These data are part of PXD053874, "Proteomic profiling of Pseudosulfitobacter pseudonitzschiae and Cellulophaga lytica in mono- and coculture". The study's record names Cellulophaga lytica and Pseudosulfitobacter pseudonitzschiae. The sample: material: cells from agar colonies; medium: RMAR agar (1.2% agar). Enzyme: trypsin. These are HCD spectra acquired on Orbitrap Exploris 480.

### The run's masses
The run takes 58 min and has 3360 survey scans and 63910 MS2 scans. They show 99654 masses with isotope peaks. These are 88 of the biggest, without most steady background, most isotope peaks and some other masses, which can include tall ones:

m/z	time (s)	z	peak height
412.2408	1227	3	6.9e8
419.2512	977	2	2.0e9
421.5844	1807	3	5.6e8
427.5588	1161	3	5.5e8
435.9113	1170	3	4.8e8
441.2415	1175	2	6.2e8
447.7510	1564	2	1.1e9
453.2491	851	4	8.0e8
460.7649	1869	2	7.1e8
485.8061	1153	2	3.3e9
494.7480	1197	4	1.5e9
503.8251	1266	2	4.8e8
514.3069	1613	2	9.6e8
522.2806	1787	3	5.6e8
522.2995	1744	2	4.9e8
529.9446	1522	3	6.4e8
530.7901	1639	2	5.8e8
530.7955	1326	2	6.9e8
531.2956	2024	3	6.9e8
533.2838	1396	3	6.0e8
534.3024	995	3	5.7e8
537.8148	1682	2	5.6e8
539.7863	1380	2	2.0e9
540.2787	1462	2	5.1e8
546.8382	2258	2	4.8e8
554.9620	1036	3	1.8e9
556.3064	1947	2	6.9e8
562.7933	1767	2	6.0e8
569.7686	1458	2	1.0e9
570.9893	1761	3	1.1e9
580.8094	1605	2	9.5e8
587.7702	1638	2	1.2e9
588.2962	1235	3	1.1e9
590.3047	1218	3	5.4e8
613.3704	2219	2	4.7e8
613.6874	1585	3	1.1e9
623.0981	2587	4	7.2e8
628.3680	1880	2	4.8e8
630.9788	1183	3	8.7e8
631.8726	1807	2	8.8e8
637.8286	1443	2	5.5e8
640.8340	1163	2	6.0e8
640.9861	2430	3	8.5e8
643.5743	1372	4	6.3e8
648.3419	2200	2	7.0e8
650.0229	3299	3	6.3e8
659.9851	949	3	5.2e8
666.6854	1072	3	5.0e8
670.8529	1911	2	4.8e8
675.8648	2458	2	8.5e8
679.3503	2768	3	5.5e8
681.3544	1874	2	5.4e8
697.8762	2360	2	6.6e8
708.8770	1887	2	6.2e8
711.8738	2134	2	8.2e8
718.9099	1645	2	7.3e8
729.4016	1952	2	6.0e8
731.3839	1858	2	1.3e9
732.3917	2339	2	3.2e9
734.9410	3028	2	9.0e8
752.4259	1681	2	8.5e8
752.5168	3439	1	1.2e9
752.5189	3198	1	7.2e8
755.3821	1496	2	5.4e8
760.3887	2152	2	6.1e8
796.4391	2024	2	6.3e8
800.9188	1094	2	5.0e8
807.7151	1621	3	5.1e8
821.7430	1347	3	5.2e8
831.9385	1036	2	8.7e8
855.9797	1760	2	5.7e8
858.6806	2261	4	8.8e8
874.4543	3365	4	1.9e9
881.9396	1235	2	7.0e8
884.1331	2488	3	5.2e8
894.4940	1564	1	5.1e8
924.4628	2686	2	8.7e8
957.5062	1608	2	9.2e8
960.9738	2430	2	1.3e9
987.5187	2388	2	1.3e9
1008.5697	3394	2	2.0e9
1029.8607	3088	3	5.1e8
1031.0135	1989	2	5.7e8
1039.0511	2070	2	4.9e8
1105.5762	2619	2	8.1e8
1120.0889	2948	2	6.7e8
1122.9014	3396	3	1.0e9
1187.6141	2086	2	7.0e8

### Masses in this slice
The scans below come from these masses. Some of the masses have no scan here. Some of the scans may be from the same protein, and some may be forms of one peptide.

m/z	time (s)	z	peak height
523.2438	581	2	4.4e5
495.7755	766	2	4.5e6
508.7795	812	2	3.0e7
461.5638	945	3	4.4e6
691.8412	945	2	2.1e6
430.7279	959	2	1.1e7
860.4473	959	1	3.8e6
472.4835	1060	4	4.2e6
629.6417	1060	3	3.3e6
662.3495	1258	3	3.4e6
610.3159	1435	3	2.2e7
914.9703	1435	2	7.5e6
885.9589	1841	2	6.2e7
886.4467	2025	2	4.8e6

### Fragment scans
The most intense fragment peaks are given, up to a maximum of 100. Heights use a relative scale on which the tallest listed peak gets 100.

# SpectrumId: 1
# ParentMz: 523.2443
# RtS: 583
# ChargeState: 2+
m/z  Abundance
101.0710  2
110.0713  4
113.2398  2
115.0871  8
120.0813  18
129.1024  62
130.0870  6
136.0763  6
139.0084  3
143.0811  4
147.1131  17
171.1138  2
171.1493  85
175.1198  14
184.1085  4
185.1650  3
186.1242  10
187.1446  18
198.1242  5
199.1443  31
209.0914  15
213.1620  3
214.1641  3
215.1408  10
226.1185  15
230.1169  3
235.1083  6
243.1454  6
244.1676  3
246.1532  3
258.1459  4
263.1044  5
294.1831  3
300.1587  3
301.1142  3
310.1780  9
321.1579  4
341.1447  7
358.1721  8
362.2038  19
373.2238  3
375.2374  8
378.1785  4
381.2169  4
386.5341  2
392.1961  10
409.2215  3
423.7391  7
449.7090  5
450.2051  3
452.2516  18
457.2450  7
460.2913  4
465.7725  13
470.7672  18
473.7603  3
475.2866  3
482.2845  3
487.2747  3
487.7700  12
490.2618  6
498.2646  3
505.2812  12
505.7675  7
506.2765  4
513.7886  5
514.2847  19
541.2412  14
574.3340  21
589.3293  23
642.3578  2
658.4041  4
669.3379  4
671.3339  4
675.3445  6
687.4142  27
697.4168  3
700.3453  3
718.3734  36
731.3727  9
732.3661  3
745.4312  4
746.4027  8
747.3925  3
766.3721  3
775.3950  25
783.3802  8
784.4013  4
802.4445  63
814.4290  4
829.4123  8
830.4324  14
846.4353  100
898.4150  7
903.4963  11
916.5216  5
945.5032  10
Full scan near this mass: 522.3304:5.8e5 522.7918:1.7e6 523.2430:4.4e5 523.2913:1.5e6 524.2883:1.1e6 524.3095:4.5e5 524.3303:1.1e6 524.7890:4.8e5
Peptide matches: {"FDNKYGC[+71.0371]K": "90%"}
Assignments: y1 at 147.1131 | y2 at 321.1579 | y3 at 378.1785 | y4 at 541.2412 | y5 at 669.3379 | y6 at 783.3802 | y6^2 at 392.1961 | y7 at 898.4150 | y7^2 at 449.7090 | b2 at 263.1044 | y1-18 at 129.1024 | y1-17 at 130.0870 | a2 at 235.1083 | imm F at 120.0813 | imm Y at 136.0763
Probable co-eluting peptide: VVAGENISQK [z=2] - b2 at 199.1443 | y3 at 362.2038 | y4 at 475.2866 | y5 at 589.3293 | y6 at 718.3734 | y7 at 775.3950 | y8 at 846.4353 | y9 at 945.5032

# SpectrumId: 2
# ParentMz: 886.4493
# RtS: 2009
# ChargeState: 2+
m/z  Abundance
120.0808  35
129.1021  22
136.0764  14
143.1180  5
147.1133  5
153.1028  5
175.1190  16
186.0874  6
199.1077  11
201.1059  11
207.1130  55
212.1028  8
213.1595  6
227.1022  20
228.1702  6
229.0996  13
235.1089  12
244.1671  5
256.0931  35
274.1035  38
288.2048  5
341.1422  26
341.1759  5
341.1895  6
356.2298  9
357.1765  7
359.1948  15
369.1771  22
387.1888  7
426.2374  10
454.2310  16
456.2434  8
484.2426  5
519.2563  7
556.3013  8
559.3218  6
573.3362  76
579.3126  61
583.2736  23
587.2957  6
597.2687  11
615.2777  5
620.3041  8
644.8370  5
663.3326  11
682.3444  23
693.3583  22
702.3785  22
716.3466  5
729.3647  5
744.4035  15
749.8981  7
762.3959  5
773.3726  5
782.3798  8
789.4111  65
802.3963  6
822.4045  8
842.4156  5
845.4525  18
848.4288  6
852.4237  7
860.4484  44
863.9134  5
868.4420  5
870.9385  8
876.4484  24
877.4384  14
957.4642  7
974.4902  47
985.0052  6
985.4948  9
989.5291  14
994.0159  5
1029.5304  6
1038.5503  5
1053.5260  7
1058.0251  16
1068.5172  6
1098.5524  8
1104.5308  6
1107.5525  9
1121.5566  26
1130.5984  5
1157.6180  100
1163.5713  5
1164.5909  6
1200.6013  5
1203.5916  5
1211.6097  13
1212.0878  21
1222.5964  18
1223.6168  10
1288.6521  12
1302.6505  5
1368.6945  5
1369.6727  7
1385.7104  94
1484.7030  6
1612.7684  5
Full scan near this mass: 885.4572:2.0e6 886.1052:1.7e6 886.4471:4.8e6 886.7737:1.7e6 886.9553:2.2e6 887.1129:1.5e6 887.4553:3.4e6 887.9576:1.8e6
Peptide matches: {"N[Deamidated]GTLPMPAINVNDSVTK": "98%"}
Assignments: y1 at 147.1133 | y6 at 663.3326 | y7 at 762.3959 | y8 at 876.4484 | y9 at 989.5291 | y11 at 1157.6180 | y11^2 at 579.3126 | y12 at 1288.6521 | y12^2 at 644.8370 | y13 at 1385.7104 | y13^2 at 693.3583 | y14^2 at 749.8981 | b3 at 274.1035 | b4 at 387.1888 | b5 at 484.2426 | b6 at 615.2777 | b12 at 1223.6168 | y1-18 at 129.1021 | y13-17 at 1368.6945 | b3-18 at 256.0931 | b4-18 at 369.1771 | b6-18 at 597.2687 | a4 at 359.1948 | a5 at 456.2434 | prec-18^2 at 877.4384

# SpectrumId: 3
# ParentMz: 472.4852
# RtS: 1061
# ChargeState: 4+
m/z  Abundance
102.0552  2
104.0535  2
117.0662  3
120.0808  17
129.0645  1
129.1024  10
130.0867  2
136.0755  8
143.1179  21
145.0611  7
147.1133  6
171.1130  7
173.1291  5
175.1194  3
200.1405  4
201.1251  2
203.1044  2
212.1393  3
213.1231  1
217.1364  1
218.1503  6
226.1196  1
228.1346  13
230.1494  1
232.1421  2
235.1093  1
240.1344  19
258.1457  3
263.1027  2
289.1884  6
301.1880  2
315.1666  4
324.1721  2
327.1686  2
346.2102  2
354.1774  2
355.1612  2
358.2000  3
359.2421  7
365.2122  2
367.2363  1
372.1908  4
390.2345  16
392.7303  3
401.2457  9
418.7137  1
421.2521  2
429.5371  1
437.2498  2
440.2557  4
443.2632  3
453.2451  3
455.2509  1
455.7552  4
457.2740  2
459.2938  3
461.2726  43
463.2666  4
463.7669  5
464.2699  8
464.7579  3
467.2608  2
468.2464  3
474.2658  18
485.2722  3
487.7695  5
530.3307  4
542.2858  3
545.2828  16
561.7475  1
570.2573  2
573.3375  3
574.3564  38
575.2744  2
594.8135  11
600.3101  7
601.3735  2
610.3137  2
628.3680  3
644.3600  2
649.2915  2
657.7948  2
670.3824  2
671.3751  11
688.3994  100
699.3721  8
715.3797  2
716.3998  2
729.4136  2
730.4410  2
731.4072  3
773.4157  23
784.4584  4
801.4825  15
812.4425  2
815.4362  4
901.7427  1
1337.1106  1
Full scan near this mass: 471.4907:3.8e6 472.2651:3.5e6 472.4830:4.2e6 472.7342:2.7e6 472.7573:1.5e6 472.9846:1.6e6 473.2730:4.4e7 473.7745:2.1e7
Peptide matches: {"FDNKYGC[+71.0371]KESAVDAIR": "90%"}
Assignments: y1 at 175.1194 | y3 at 359.2421 | y4 at 474.2658 | y5 at 573.3375 | y7 at 731.4072 | y11^2 at 610.3137 | y14^3 at 542.2858 | b2 at 263.1027 | b11^2 at 657.7948 | b11-17^2 at 649.2915 | a2 at 235.1093 | imm E at 102.0552 | imm F at 120.0808 | imm Y at 136.0755
Probable co-eluting peptide: GSINLATAAK [z=2] - b2 at 145.0611 | y1 at 147.1133 | y2 at 218.1503 | b3 at 258.1457 | y3 at 289.1884 | b4 at 372.1908 | y4 at 390.2345 | y5 at 461.2726 | b5 at 485.2722 | y6 at 574.3564 | y7 at 688.3994 | y8 at 801.4825

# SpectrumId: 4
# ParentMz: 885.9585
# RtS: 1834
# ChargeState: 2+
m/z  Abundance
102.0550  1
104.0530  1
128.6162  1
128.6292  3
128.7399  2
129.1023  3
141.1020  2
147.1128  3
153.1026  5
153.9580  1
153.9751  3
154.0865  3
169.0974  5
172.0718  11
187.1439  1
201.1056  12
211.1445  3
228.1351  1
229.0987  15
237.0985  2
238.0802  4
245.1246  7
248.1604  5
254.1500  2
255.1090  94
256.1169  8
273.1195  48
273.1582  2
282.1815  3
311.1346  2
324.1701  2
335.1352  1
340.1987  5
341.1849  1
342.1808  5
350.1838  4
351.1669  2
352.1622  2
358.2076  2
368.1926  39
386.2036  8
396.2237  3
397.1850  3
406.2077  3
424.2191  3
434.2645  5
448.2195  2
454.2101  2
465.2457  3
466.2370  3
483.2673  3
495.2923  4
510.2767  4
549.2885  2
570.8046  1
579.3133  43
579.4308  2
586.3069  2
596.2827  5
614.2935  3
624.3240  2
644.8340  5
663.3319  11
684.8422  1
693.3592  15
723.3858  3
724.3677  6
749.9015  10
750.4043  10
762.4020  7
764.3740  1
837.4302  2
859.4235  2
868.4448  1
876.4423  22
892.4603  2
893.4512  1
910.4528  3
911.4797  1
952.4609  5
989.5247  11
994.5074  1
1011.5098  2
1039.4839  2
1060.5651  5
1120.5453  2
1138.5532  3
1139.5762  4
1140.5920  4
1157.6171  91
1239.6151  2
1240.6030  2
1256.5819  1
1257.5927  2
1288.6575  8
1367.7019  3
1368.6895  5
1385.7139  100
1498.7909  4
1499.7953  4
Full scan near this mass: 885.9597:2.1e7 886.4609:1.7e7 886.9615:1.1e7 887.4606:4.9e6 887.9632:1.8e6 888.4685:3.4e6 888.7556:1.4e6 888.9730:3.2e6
Compared with scan 2, the neutral mass is about 0.98 Da lighter. Shared peaks include that scan's y9, y11, y11^2, y12, y12^2, y13, y13^2 and y14^2. Moved by the same mass: scan 2's b3 to 273.1195, b4 to 386.2036, b6 to 614.2935.
Peptide matches: {"NGTLPMPAINVNDSVTK": "99%"}
Assignments: y1 at 147.1128 | y2 at 248.1604 | y4 at 434.2645 | y5 at 549.2885 | y6 at 663.3319 | y7 at 762.4020 | y8 at 876.4423 | y9 at 989.5247 | y10 at 1060.5651 | y11 at 1157.6171 | y11^2 at 579.3133 | y12 at 1288.6575 | y12^2 at 644.8340 | y13 at 1385.7139 | y13^2 at 693.3592 | y14 at 1498.7909 | y14^2 at 749.9015 | b2 at 172.0718 | b3 at 273.1195 | b4 at 386.2036 | b6 at 614.2935 | y1-18 at 129.1023 | y8-17 at 859.4235 | y11-17 at 1140.5920 | y11-17^2 at 570.8046 | y13-18 at 1367.7019 | y13-17 at 1368.6895 | y13-17^2 at 684.8422 | b3-18 at 255.1090 | b4-18 at 368.1926 | b5-18 at 465.2457 | b6-18 at 596.2827 | b8-18 at 764.3740 | a3 at 245.1246 | a4 at 358.2076 | int. PA-28 at 141.1020 | int. PA at 169.0974 | int. PM-28 at 201.1056 | int. LP at 211.1445 | int. IN at 228.1351 | int. PM at 229.0987 | int. PAI at 282.1815 | int. PAIN at 396.2237 | int. PAINV at 495.2923 | int. PMPAI at 510.2767 | imm M at 104.0530 | y14^2 isotope at 750.4043 | y14 isotope at 1499.7953

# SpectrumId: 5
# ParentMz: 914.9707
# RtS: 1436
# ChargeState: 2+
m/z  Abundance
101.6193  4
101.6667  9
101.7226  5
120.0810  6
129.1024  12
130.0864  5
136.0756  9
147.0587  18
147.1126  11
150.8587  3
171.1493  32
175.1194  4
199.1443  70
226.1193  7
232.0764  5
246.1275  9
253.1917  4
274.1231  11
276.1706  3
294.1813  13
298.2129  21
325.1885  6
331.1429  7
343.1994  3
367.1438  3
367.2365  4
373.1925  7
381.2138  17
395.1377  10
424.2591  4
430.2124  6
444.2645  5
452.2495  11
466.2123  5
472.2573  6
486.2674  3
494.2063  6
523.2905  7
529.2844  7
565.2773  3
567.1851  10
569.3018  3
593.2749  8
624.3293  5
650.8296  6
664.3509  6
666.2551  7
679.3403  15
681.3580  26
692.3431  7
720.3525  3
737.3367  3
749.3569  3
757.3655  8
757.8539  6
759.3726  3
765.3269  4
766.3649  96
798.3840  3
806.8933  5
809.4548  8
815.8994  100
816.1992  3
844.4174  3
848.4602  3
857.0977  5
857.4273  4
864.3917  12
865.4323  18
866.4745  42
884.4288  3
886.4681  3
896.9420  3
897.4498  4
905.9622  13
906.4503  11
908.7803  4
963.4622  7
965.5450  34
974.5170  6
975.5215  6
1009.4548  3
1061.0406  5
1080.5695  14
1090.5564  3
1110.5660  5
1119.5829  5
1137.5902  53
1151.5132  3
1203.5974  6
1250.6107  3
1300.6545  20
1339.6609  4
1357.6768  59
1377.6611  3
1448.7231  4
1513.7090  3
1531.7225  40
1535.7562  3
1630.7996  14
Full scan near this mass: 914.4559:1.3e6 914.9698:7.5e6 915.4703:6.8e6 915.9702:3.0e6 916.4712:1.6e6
Peptide matches: {"VVVC[+71.0371]GYGDVGKGTAASFK": "90%"}
Assignments: y1 at 147.1126 | y2 at 294.1813 | y3 at 381.2138 | y4 at 452.2495 | y5 at 523.2905 | y6 at 624.3293 | y7 at 681.3580 | y8 at 809.4548 | y9 at 866.4745 | y10 at 965.5450 | y11 at 1080.5695 | y12 at 1137.5902 | y12^2 at 569.3018 | y13 at 1300.6545 | y13^2 at 650.8296 | y14 at 1357.6768 | y14^2 at 679.3403 | y15 at 1531.7225 | y15^2 at 766.3649 | y16 at 1630.7996 | y16^2 at 815.8994 | y17^2 at 865.4323 | b2 at 199.1443 | b3 at 298.2129 | b4 at 472.2573 | b5 at 529.2844 | b6 at 692.3431 | b8 at 864.3917 | b9 at 963.4622 | b15 at 1448.7231 | b16 at 1535.7562 | y1-18 at 129.1024 | y1-17 at 130.0864 | y2-18 at 276.1706 | y9-18 at 848.4602 | y12-18 at 1119.5829 | y14-18 at 1339.6609 | y15-18 at 1513.7090 | y15-18^2 at 757.3655 | y15-17^2 at 757.8539 | y16-18^2 at 806.8933 | b16-18^2 at 759.3726 | a2 at 171.1493 | a4 at 444.2645 | a6 at 664.3509 | prec-18^2 at 905.9622 | prec-17^2 at 906.4503 | int. C[+71.0371]G at 232.0764 | int. VC[+71.0371]-28 at 246.1275 | int. VC[+71.0371] at 274.1231 | int. VC[+71.0371]G at 331.1429 | int. VVC[+71.0371] at 373.1925 | int. C[+71.0371]GY at 395.1377 | int. VVC[+71.0371]G at 430.2124 | int. VC[+71.0371]GY at 494.2063 | imm F at 120.0810 | imm Y at 136.0756

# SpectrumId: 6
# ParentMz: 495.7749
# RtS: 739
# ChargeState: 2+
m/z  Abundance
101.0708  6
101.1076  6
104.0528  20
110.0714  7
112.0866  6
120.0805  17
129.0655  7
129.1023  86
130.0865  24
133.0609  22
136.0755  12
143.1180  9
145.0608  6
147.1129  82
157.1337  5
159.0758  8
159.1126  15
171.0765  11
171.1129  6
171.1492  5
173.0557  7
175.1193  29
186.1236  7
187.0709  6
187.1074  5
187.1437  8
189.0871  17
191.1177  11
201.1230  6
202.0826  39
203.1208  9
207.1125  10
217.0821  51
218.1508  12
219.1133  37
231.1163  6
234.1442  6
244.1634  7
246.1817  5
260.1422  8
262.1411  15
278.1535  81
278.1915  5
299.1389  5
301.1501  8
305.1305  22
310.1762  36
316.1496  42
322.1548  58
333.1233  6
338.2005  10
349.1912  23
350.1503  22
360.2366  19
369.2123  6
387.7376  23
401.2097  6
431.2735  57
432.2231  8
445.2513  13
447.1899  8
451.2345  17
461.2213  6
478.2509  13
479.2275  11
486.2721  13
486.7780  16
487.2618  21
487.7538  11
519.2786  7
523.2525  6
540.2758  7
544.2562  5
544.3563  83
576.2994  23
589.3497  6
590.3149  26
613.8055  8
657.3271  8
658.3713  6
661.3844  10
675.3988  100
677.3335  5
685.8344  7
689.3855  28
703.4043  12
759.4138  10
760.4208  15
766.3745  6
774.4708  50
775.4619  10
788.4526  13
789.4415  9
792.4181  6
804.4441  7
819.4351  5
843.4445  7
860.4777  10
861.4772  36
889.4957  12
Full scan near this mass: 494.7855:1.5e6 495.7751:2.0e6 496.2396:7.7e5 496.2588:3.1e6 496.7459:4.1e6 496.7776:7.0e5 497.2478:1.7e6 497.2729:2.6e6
Peptide matches: {"TDVMLAGKR": "99%"}
Assignments: y1 at 175.1193 | y3 at 360.2366 | y4 at 431.2735 | y5 at 544.3563 | y6 at 675.3988 | y6^2 at 338.2005 | y7 at 774.4708 | y7^2 at 387.7376 | y8 at 889.4957 | y8^2 at 445.2513 | b2 at 217.0821 | b3 at 316.1496 | b4 at 447.1899 | y6-17 at 658.3713 | a2 at 189.0871 | prec-17^2 at 487.2618 | imm K at 101.1076 | imm M at 104.0528 | imm R-17 at 112.0866

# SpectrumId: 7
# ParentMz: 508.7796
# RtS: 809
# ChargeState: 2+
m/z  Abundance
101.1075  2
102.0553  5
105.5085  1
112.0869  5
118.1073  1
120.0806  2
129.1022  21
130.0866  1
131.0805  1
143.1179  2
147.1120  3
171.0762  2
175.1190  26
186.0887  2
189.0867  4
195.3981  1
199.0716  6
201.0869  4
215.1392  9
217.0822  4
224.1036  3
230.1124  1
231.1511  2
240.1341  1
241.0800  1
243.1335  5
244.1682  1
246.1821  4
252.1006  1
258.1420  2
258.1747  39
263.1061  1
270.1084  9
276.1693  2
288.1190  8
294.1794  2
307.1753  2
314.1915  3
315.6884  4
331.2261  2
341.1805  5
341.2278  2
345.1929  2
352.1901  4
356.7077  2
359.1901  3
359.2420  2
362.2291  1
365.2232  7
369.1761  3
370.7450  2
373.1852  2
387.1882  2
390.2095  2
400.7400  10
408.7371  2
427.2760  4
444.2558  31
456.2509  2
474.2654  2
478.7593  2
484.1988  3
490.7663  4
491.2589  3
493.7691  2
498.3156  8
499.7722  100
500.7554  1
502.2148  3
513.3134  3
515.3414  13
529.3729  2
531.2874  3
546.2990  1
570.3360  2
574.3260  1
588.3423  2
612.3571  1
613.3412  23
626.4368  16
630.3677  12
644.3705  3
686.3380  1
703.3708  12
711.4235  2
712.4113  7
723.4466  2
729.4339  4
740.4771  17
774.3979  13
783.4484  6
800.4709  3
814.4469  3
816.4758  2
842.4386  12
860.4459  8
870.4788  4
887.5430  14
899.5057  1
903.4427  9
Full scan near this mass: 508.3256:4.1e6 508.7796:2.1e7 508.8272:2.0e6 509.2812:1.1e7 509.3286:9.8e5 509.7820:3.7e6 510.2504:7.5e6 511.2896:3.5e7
Peptide matches: {"ESAVDAIRR": "99%"}
Assignments: y1 at 175.1190 | y4 at 515.3414 | y4^2 at 258.1747 | y5 at 630.3677 | y5^2 at 315.6884 | y6 at 729.4339 | y6^2 at 365.2232 | y7 at 800.4709 | y7^2 at 400.7400 | y8^2 at 444.2558 | b2 at 217.0822 | b3 at 288.1190 | b4 at 387.1882 | b5 at 502.2148 | b7 at 686.3380 | b8 at 842.4386 | y2-17 at 314.1915 | y3-17 at 427.2760 | y4-17 at 498.3156 | y5-18 at 612.3571 | y5-17 at 613.3412 | y5-17^2 at 307.1753 | y6-18 at 711.4235 | y6-17 at 712.4113 | y6-17^2 at 356.7077 | y7-17 at 783.4484 | y8-17 at 870.4788 | b2-18 at 199.0716 | b3-18 at 270.1084 | b4-18 at 369.1761 | b5-18 at 484.1988 | a1 at 102.0553 | a2 at 189.0867 | a4 at 359.1901 | a8 at 814.4469 | prec-18^2 at 499.7722 | int. AIR at 341.2278 | imm R-17 at 112.0869

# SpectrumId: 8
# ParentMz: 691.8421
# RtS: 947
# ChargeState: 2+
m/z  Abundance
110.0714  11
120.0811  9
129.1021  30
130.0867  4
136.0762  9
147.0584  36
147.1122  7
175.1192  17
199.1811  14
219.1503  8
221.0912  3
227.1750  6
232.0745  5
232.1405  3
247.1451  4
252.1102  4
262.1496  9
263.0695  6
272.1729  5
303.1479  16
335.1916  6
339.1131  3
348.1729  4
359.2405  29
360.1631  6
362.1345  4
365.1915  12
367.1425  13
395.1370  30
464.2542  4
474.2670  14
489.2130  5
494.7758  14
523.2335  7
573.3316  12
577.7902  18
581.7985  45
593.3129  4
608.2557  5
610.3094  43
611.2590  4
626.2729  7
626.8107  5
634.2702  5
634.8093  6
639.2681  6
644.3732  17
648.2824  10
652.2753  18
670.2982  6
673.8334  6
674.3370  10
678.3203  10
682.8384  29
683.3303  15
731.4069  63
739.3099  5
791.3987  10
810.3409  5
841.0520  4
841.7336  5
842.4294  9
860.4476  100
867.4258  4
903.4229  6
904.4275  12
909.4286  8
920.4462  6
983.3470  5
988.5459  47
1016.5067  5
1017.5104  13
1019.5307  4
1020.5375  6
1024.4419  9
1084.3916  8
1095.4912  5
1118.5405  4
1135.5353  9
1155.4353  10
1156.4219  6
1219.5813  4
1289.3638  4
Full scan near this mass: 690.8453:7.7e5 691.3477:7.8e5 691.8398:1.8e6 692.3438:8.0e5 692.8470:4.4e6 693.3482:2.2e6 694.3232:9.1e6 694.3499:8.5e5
Compared with scan 3, the neutral mass is about 504.24 Da lighter. The peaks in common include that scan's y1, y3, y4, y5, y7 and y11^2.
Peptide matches: {"YGC[+71.0371]KESAVDAIR": "90%"}
Assignments: y1 at 175.1192 | y3 at 359.2405 | y4 at 474.2670 | y5 at 573.3316 | y6 at 644.3732 | y7 at 731.4069 | y8 at 860.4476 | y9 at 988.5459 | y9^2 at 494.7758 | y10^2 at 581.7985 | y11^2 at 610.3094 | b2 at 221.0912 | b3 at 395.1370 | b4 at 523.2335 | b5 at 652.2753 | b6 at 739.3099 | b7 at 810.3409 | b9 at 1024.4419 | y8-18 at 842.4294 | b5-18 at 634.2702 | a3 at 367.1425 | prec-18^2 at 682.8384 | prec-17^2 at 683.3303 | int. GC[+71.0371] at 232.0745 | int. C[+71.0371]K at 303.1479 | int. GC[+71.0371]KE at 489.2130 | imm Y at 136.0762

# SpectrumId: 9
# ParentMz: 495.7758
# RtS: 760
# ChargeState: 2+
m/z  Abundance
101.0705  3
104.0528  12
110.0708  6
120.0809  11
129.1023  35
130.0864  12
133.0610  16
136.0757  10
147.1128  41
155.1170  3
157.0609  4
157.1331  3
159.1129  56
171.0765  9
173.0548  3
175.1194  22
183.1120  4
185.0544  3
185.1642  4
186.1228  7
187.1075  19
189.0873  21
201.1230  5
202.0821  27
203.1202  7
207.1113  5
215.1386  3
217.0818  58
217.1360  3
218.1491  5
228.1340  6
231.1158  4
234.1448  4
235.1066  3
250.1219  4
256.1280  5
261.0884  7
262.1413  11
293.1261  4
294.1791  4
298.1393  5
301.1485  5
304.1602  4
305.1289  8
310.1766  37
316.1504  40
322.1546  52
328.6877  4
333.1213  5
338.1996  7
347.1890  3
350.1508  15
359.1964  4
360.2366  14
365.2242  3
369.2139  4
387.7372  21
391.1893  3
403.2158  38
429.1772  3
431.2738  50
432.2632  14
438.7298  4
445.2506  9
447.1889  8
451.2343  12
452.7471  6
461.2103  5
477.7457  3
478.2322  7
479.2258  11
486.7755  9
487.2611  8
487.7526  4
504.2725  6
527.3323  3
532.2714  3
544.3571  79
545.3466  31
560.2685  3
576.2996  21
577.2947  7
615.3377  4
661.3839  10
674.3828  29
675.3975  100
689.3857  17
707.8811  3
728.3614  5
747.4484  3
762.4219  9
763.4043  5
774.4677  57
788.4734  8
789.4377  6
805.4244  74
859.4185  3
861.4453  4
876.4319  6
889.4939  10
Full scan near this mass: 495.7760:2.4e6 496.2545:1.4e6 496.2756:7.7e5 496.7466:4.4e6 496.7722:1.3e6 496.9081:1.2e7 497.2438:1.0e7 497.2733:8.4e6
The same precursor as scan 6 and at about the same time. Recurring here: that scan's y4, y5, y6, y6^2, y7, y7^2, y8 and y8^2.
Peptide matches: {"TDVMLAGKR": "99%"}
Assignments: y1 at 175.1194 | y3 at 360.2366 | y4 at 431.2738 | y5 at 544.3571 | y6 at 675.3975 | y6^2 at 338.1996 | y7 at 774.4677 | y7^2 at 387.7372 | y8 at 889.4939 | y8^2 at 445.2506 | b2 at 217.0818 | b3 at 316.1504 | b4 at 447.1889 | y5-17 at 527.3323 | b3-18 at 298.1393 | b4-18 at 429.1772 | a2 at 189.0873 | prec-17^2 at 487.2611 | imm M at 104.0528

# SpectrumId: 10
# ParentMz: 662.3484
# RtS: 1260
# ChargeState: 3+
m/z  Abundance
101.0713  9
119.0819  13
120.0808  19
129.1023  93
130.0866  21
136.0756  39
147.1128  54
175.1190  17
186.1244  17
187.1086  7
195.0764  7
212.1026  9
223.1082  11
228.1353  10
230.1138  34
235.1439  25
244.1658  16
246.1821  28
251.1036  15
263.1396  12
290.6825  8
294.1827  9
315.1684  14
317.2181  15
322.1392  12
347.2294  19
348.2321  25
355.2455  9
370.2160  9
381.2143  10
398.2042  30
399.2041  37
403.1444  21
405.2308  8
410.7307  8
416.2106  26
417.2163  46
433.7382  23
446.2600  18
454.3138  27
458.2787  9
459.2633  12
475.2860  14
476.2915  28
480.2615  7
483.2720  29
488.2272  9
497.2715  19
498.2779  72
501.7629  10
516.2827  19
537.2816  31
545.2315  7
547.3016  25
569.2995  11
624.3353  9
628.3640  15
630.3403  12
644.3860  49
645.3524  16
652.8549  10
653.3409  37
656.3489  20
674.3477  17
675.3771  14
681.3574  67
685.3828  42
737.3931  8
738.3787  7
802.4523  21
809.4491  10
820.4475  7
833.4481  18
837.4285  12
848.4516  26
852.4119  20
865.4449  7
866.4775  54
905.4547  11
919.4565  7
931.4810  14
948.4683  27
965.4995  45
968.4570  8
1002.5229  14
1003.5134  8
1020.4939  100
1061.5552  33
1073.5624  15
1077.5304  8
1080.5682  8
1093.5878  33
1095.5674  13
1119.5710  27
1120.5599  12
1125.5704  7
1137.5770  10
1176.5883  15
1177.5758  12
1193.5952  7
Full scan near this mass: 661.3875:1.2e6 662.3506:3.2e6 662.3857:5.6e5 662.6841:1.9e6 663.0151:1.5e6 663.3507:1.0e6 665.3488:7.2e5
Against scan 5, the neutral mass is about 156.10 Da heavier. The peaks in common include scan 5's y6, y7, y8, y9, y11, y12, y12^2 and y17^2. Moved by the same mass: that scan's b2 to 355.2455 (b3 here), b3 to 454.3138 (b4 here), b4 to 628.3640 (b5 here), b5 to 685.3828 (b6 here), b6 to 848.4516 (b7 here).
Peptide matches: {"RVVVC[+71.0371]GYGDVGKGTAASFK": "90%"}
Assignments: y1 at 147.1128 | y2 at 294.1827 | y3 at 381.2143 | y6 at 624.3353 | y7 at 681.3574 | y8 at 809.4491 | y8^2 at 405.2308 | y9 at 866.4775 | y9^2 at 433.7382 | y10^2 at 483.2720 | y11 at 1080.5682 | y12 at 1137.5770 | y12^2 at 569.2995 | y17^2 at 865.4449 | b3 at 355.2455 | b4 at 454.3138 | b5 at 628.3640 | b6 at 685.3828 | b7 at 848.4516 | b8 at 905.4547 | b9 at 1020.4939 | b10 at 1119.5710 | b11 at 1176.5883 | b12^2 at 652.8549 | y1-18 at 129.1023 | y1-17 at 130.0866 | y12-17 at 1120.5599 | b2-17^2 at 120.0808 | b7-17^2 at 416.2106 | b17-18^2 at 837.4285 | a7 at 820.4475 | prec-18^3 at 656.3489 | int. GTA-18 at 212.1026 | int. GTA at 230.1138 | imm Y at 136.0756

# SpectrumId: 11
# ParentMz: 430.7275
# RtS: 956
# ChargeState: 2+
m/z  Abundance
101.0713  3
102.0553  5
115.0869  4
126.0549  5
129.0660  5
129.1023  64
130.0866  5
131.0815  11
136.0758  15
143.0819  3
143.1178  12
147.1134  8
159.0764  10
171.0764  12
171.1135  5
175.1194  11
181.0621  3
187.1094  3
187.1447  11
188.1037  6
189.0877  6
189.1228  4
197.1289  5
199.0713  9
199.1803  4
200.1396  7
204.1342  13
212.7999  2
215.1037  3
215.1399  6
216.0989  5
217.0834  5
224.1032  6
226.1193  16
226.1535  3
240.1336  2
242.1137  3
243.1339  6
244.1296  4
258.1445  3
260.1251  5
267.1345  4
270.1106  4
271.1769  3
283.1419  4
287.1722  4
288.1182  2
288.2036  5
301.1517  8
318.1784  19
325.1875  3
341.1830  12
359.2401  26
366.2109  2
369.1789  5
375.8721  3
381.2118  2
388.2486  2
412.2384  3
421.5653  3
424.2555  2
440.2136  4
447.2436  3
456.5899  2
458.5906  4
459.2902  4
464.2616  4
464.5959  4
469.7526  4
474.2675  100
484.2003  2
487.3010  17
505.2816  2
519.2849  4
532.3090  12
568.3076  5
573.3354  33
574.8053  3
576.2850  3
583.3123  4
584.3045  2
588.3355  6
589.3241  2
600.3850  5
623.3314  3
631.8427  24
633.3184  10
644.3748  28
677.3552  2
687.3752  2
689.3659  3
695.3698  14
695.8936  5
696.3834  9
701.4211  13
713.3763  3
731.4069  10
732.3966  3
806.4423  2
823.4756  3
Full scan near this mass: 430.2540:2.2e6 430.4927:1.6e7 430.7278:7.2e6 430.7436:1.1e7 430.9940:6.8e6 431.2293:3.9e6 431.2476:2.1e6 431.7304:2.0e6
Against scan 7, this peptide measures about 156.10 Da lighter. The peaks in common include that scan's b2, b3 and y1. Shifted by that mass, divided by the ion's charge: scan 7's y4 to 359.2401 (y3 here), y5 to 474.2675 (y4 here), y6 to 573.3354 (y5 here), y6^2 to 287.1722 (y5^2 here), y7 to 644.3748 (y6 here).
Peptide matches: {"ESAVDAIR": "99%"}
Assignments: y1 at 175.1194 | y2 at 288.2036 | y3 at 359.2401 | y4 at 474.2675 | y5 at 573.3354 | y5^2 at 287.1722 | y6 at 644.3748 | y7 at 731.4069 | y7^2 at 366.2109 | b2 at 217.0834 | b3 at 288.1182 | y2-17 at 271.1769 | b2-18 at 199.0713 | b3-18 at 270.1106 | b4-18 at 369.1789 | b5-18 at 484.2003 | a1 at 102.0553 | a2 at 189.0877 | a3 at 260.1251 | int. SAV-18 at 240.1336 | int. SAV at 258.1445

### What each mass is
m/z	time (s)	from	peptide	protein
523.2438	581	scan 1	FDNKYGC[+71.0371]K	ahcY
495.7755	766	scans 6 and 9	TDVMLAGKR	ahcY
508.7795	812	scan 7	ESAVDAIRR	ahcY
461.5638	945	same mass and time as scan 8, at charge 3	YGC[+71.0371]KESAVDAIR	ahcY
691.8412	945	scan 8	YGC[+71.0371]KESAVDAIR	ahcY
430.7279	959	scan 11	ESAVDAIR	ahcY
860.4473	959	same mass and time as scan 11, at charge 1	ESAVDAIR	ahcY
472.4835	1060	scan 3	FDNKYGC[+71.0371]KESAVDAIR	ahcY
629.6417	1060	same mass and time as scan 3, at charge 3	FDNKYGC[+71.0371]KESAVDAIR	ahcY
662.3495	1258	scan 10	RVVVC[+71.0371]GYGDVGKGTAASFK	ahcY
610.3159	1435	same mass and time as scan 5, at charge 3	VVVC[+71.0371]GYGDVGKGTAASFK	ahcY
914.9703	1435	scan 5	VVVC[+71.0371]GYGDVGKGTAASFK	ahcY
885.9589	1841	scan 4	NGTLPMPAINVNDSVTK	ahcY
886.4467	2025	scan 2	N[Deamidated]GTLPMPAINVNDSVTK	ahcY

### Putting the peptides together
- Scans 1, 2, 3, 4, 5, 6, 7, 8, 9, 10 and 11: 9 peptides of Adenosylhomocysteinase (ahcY, F0RE81). These scans cover residues 176-192, 195-211 and 213-239 of its 438 residues.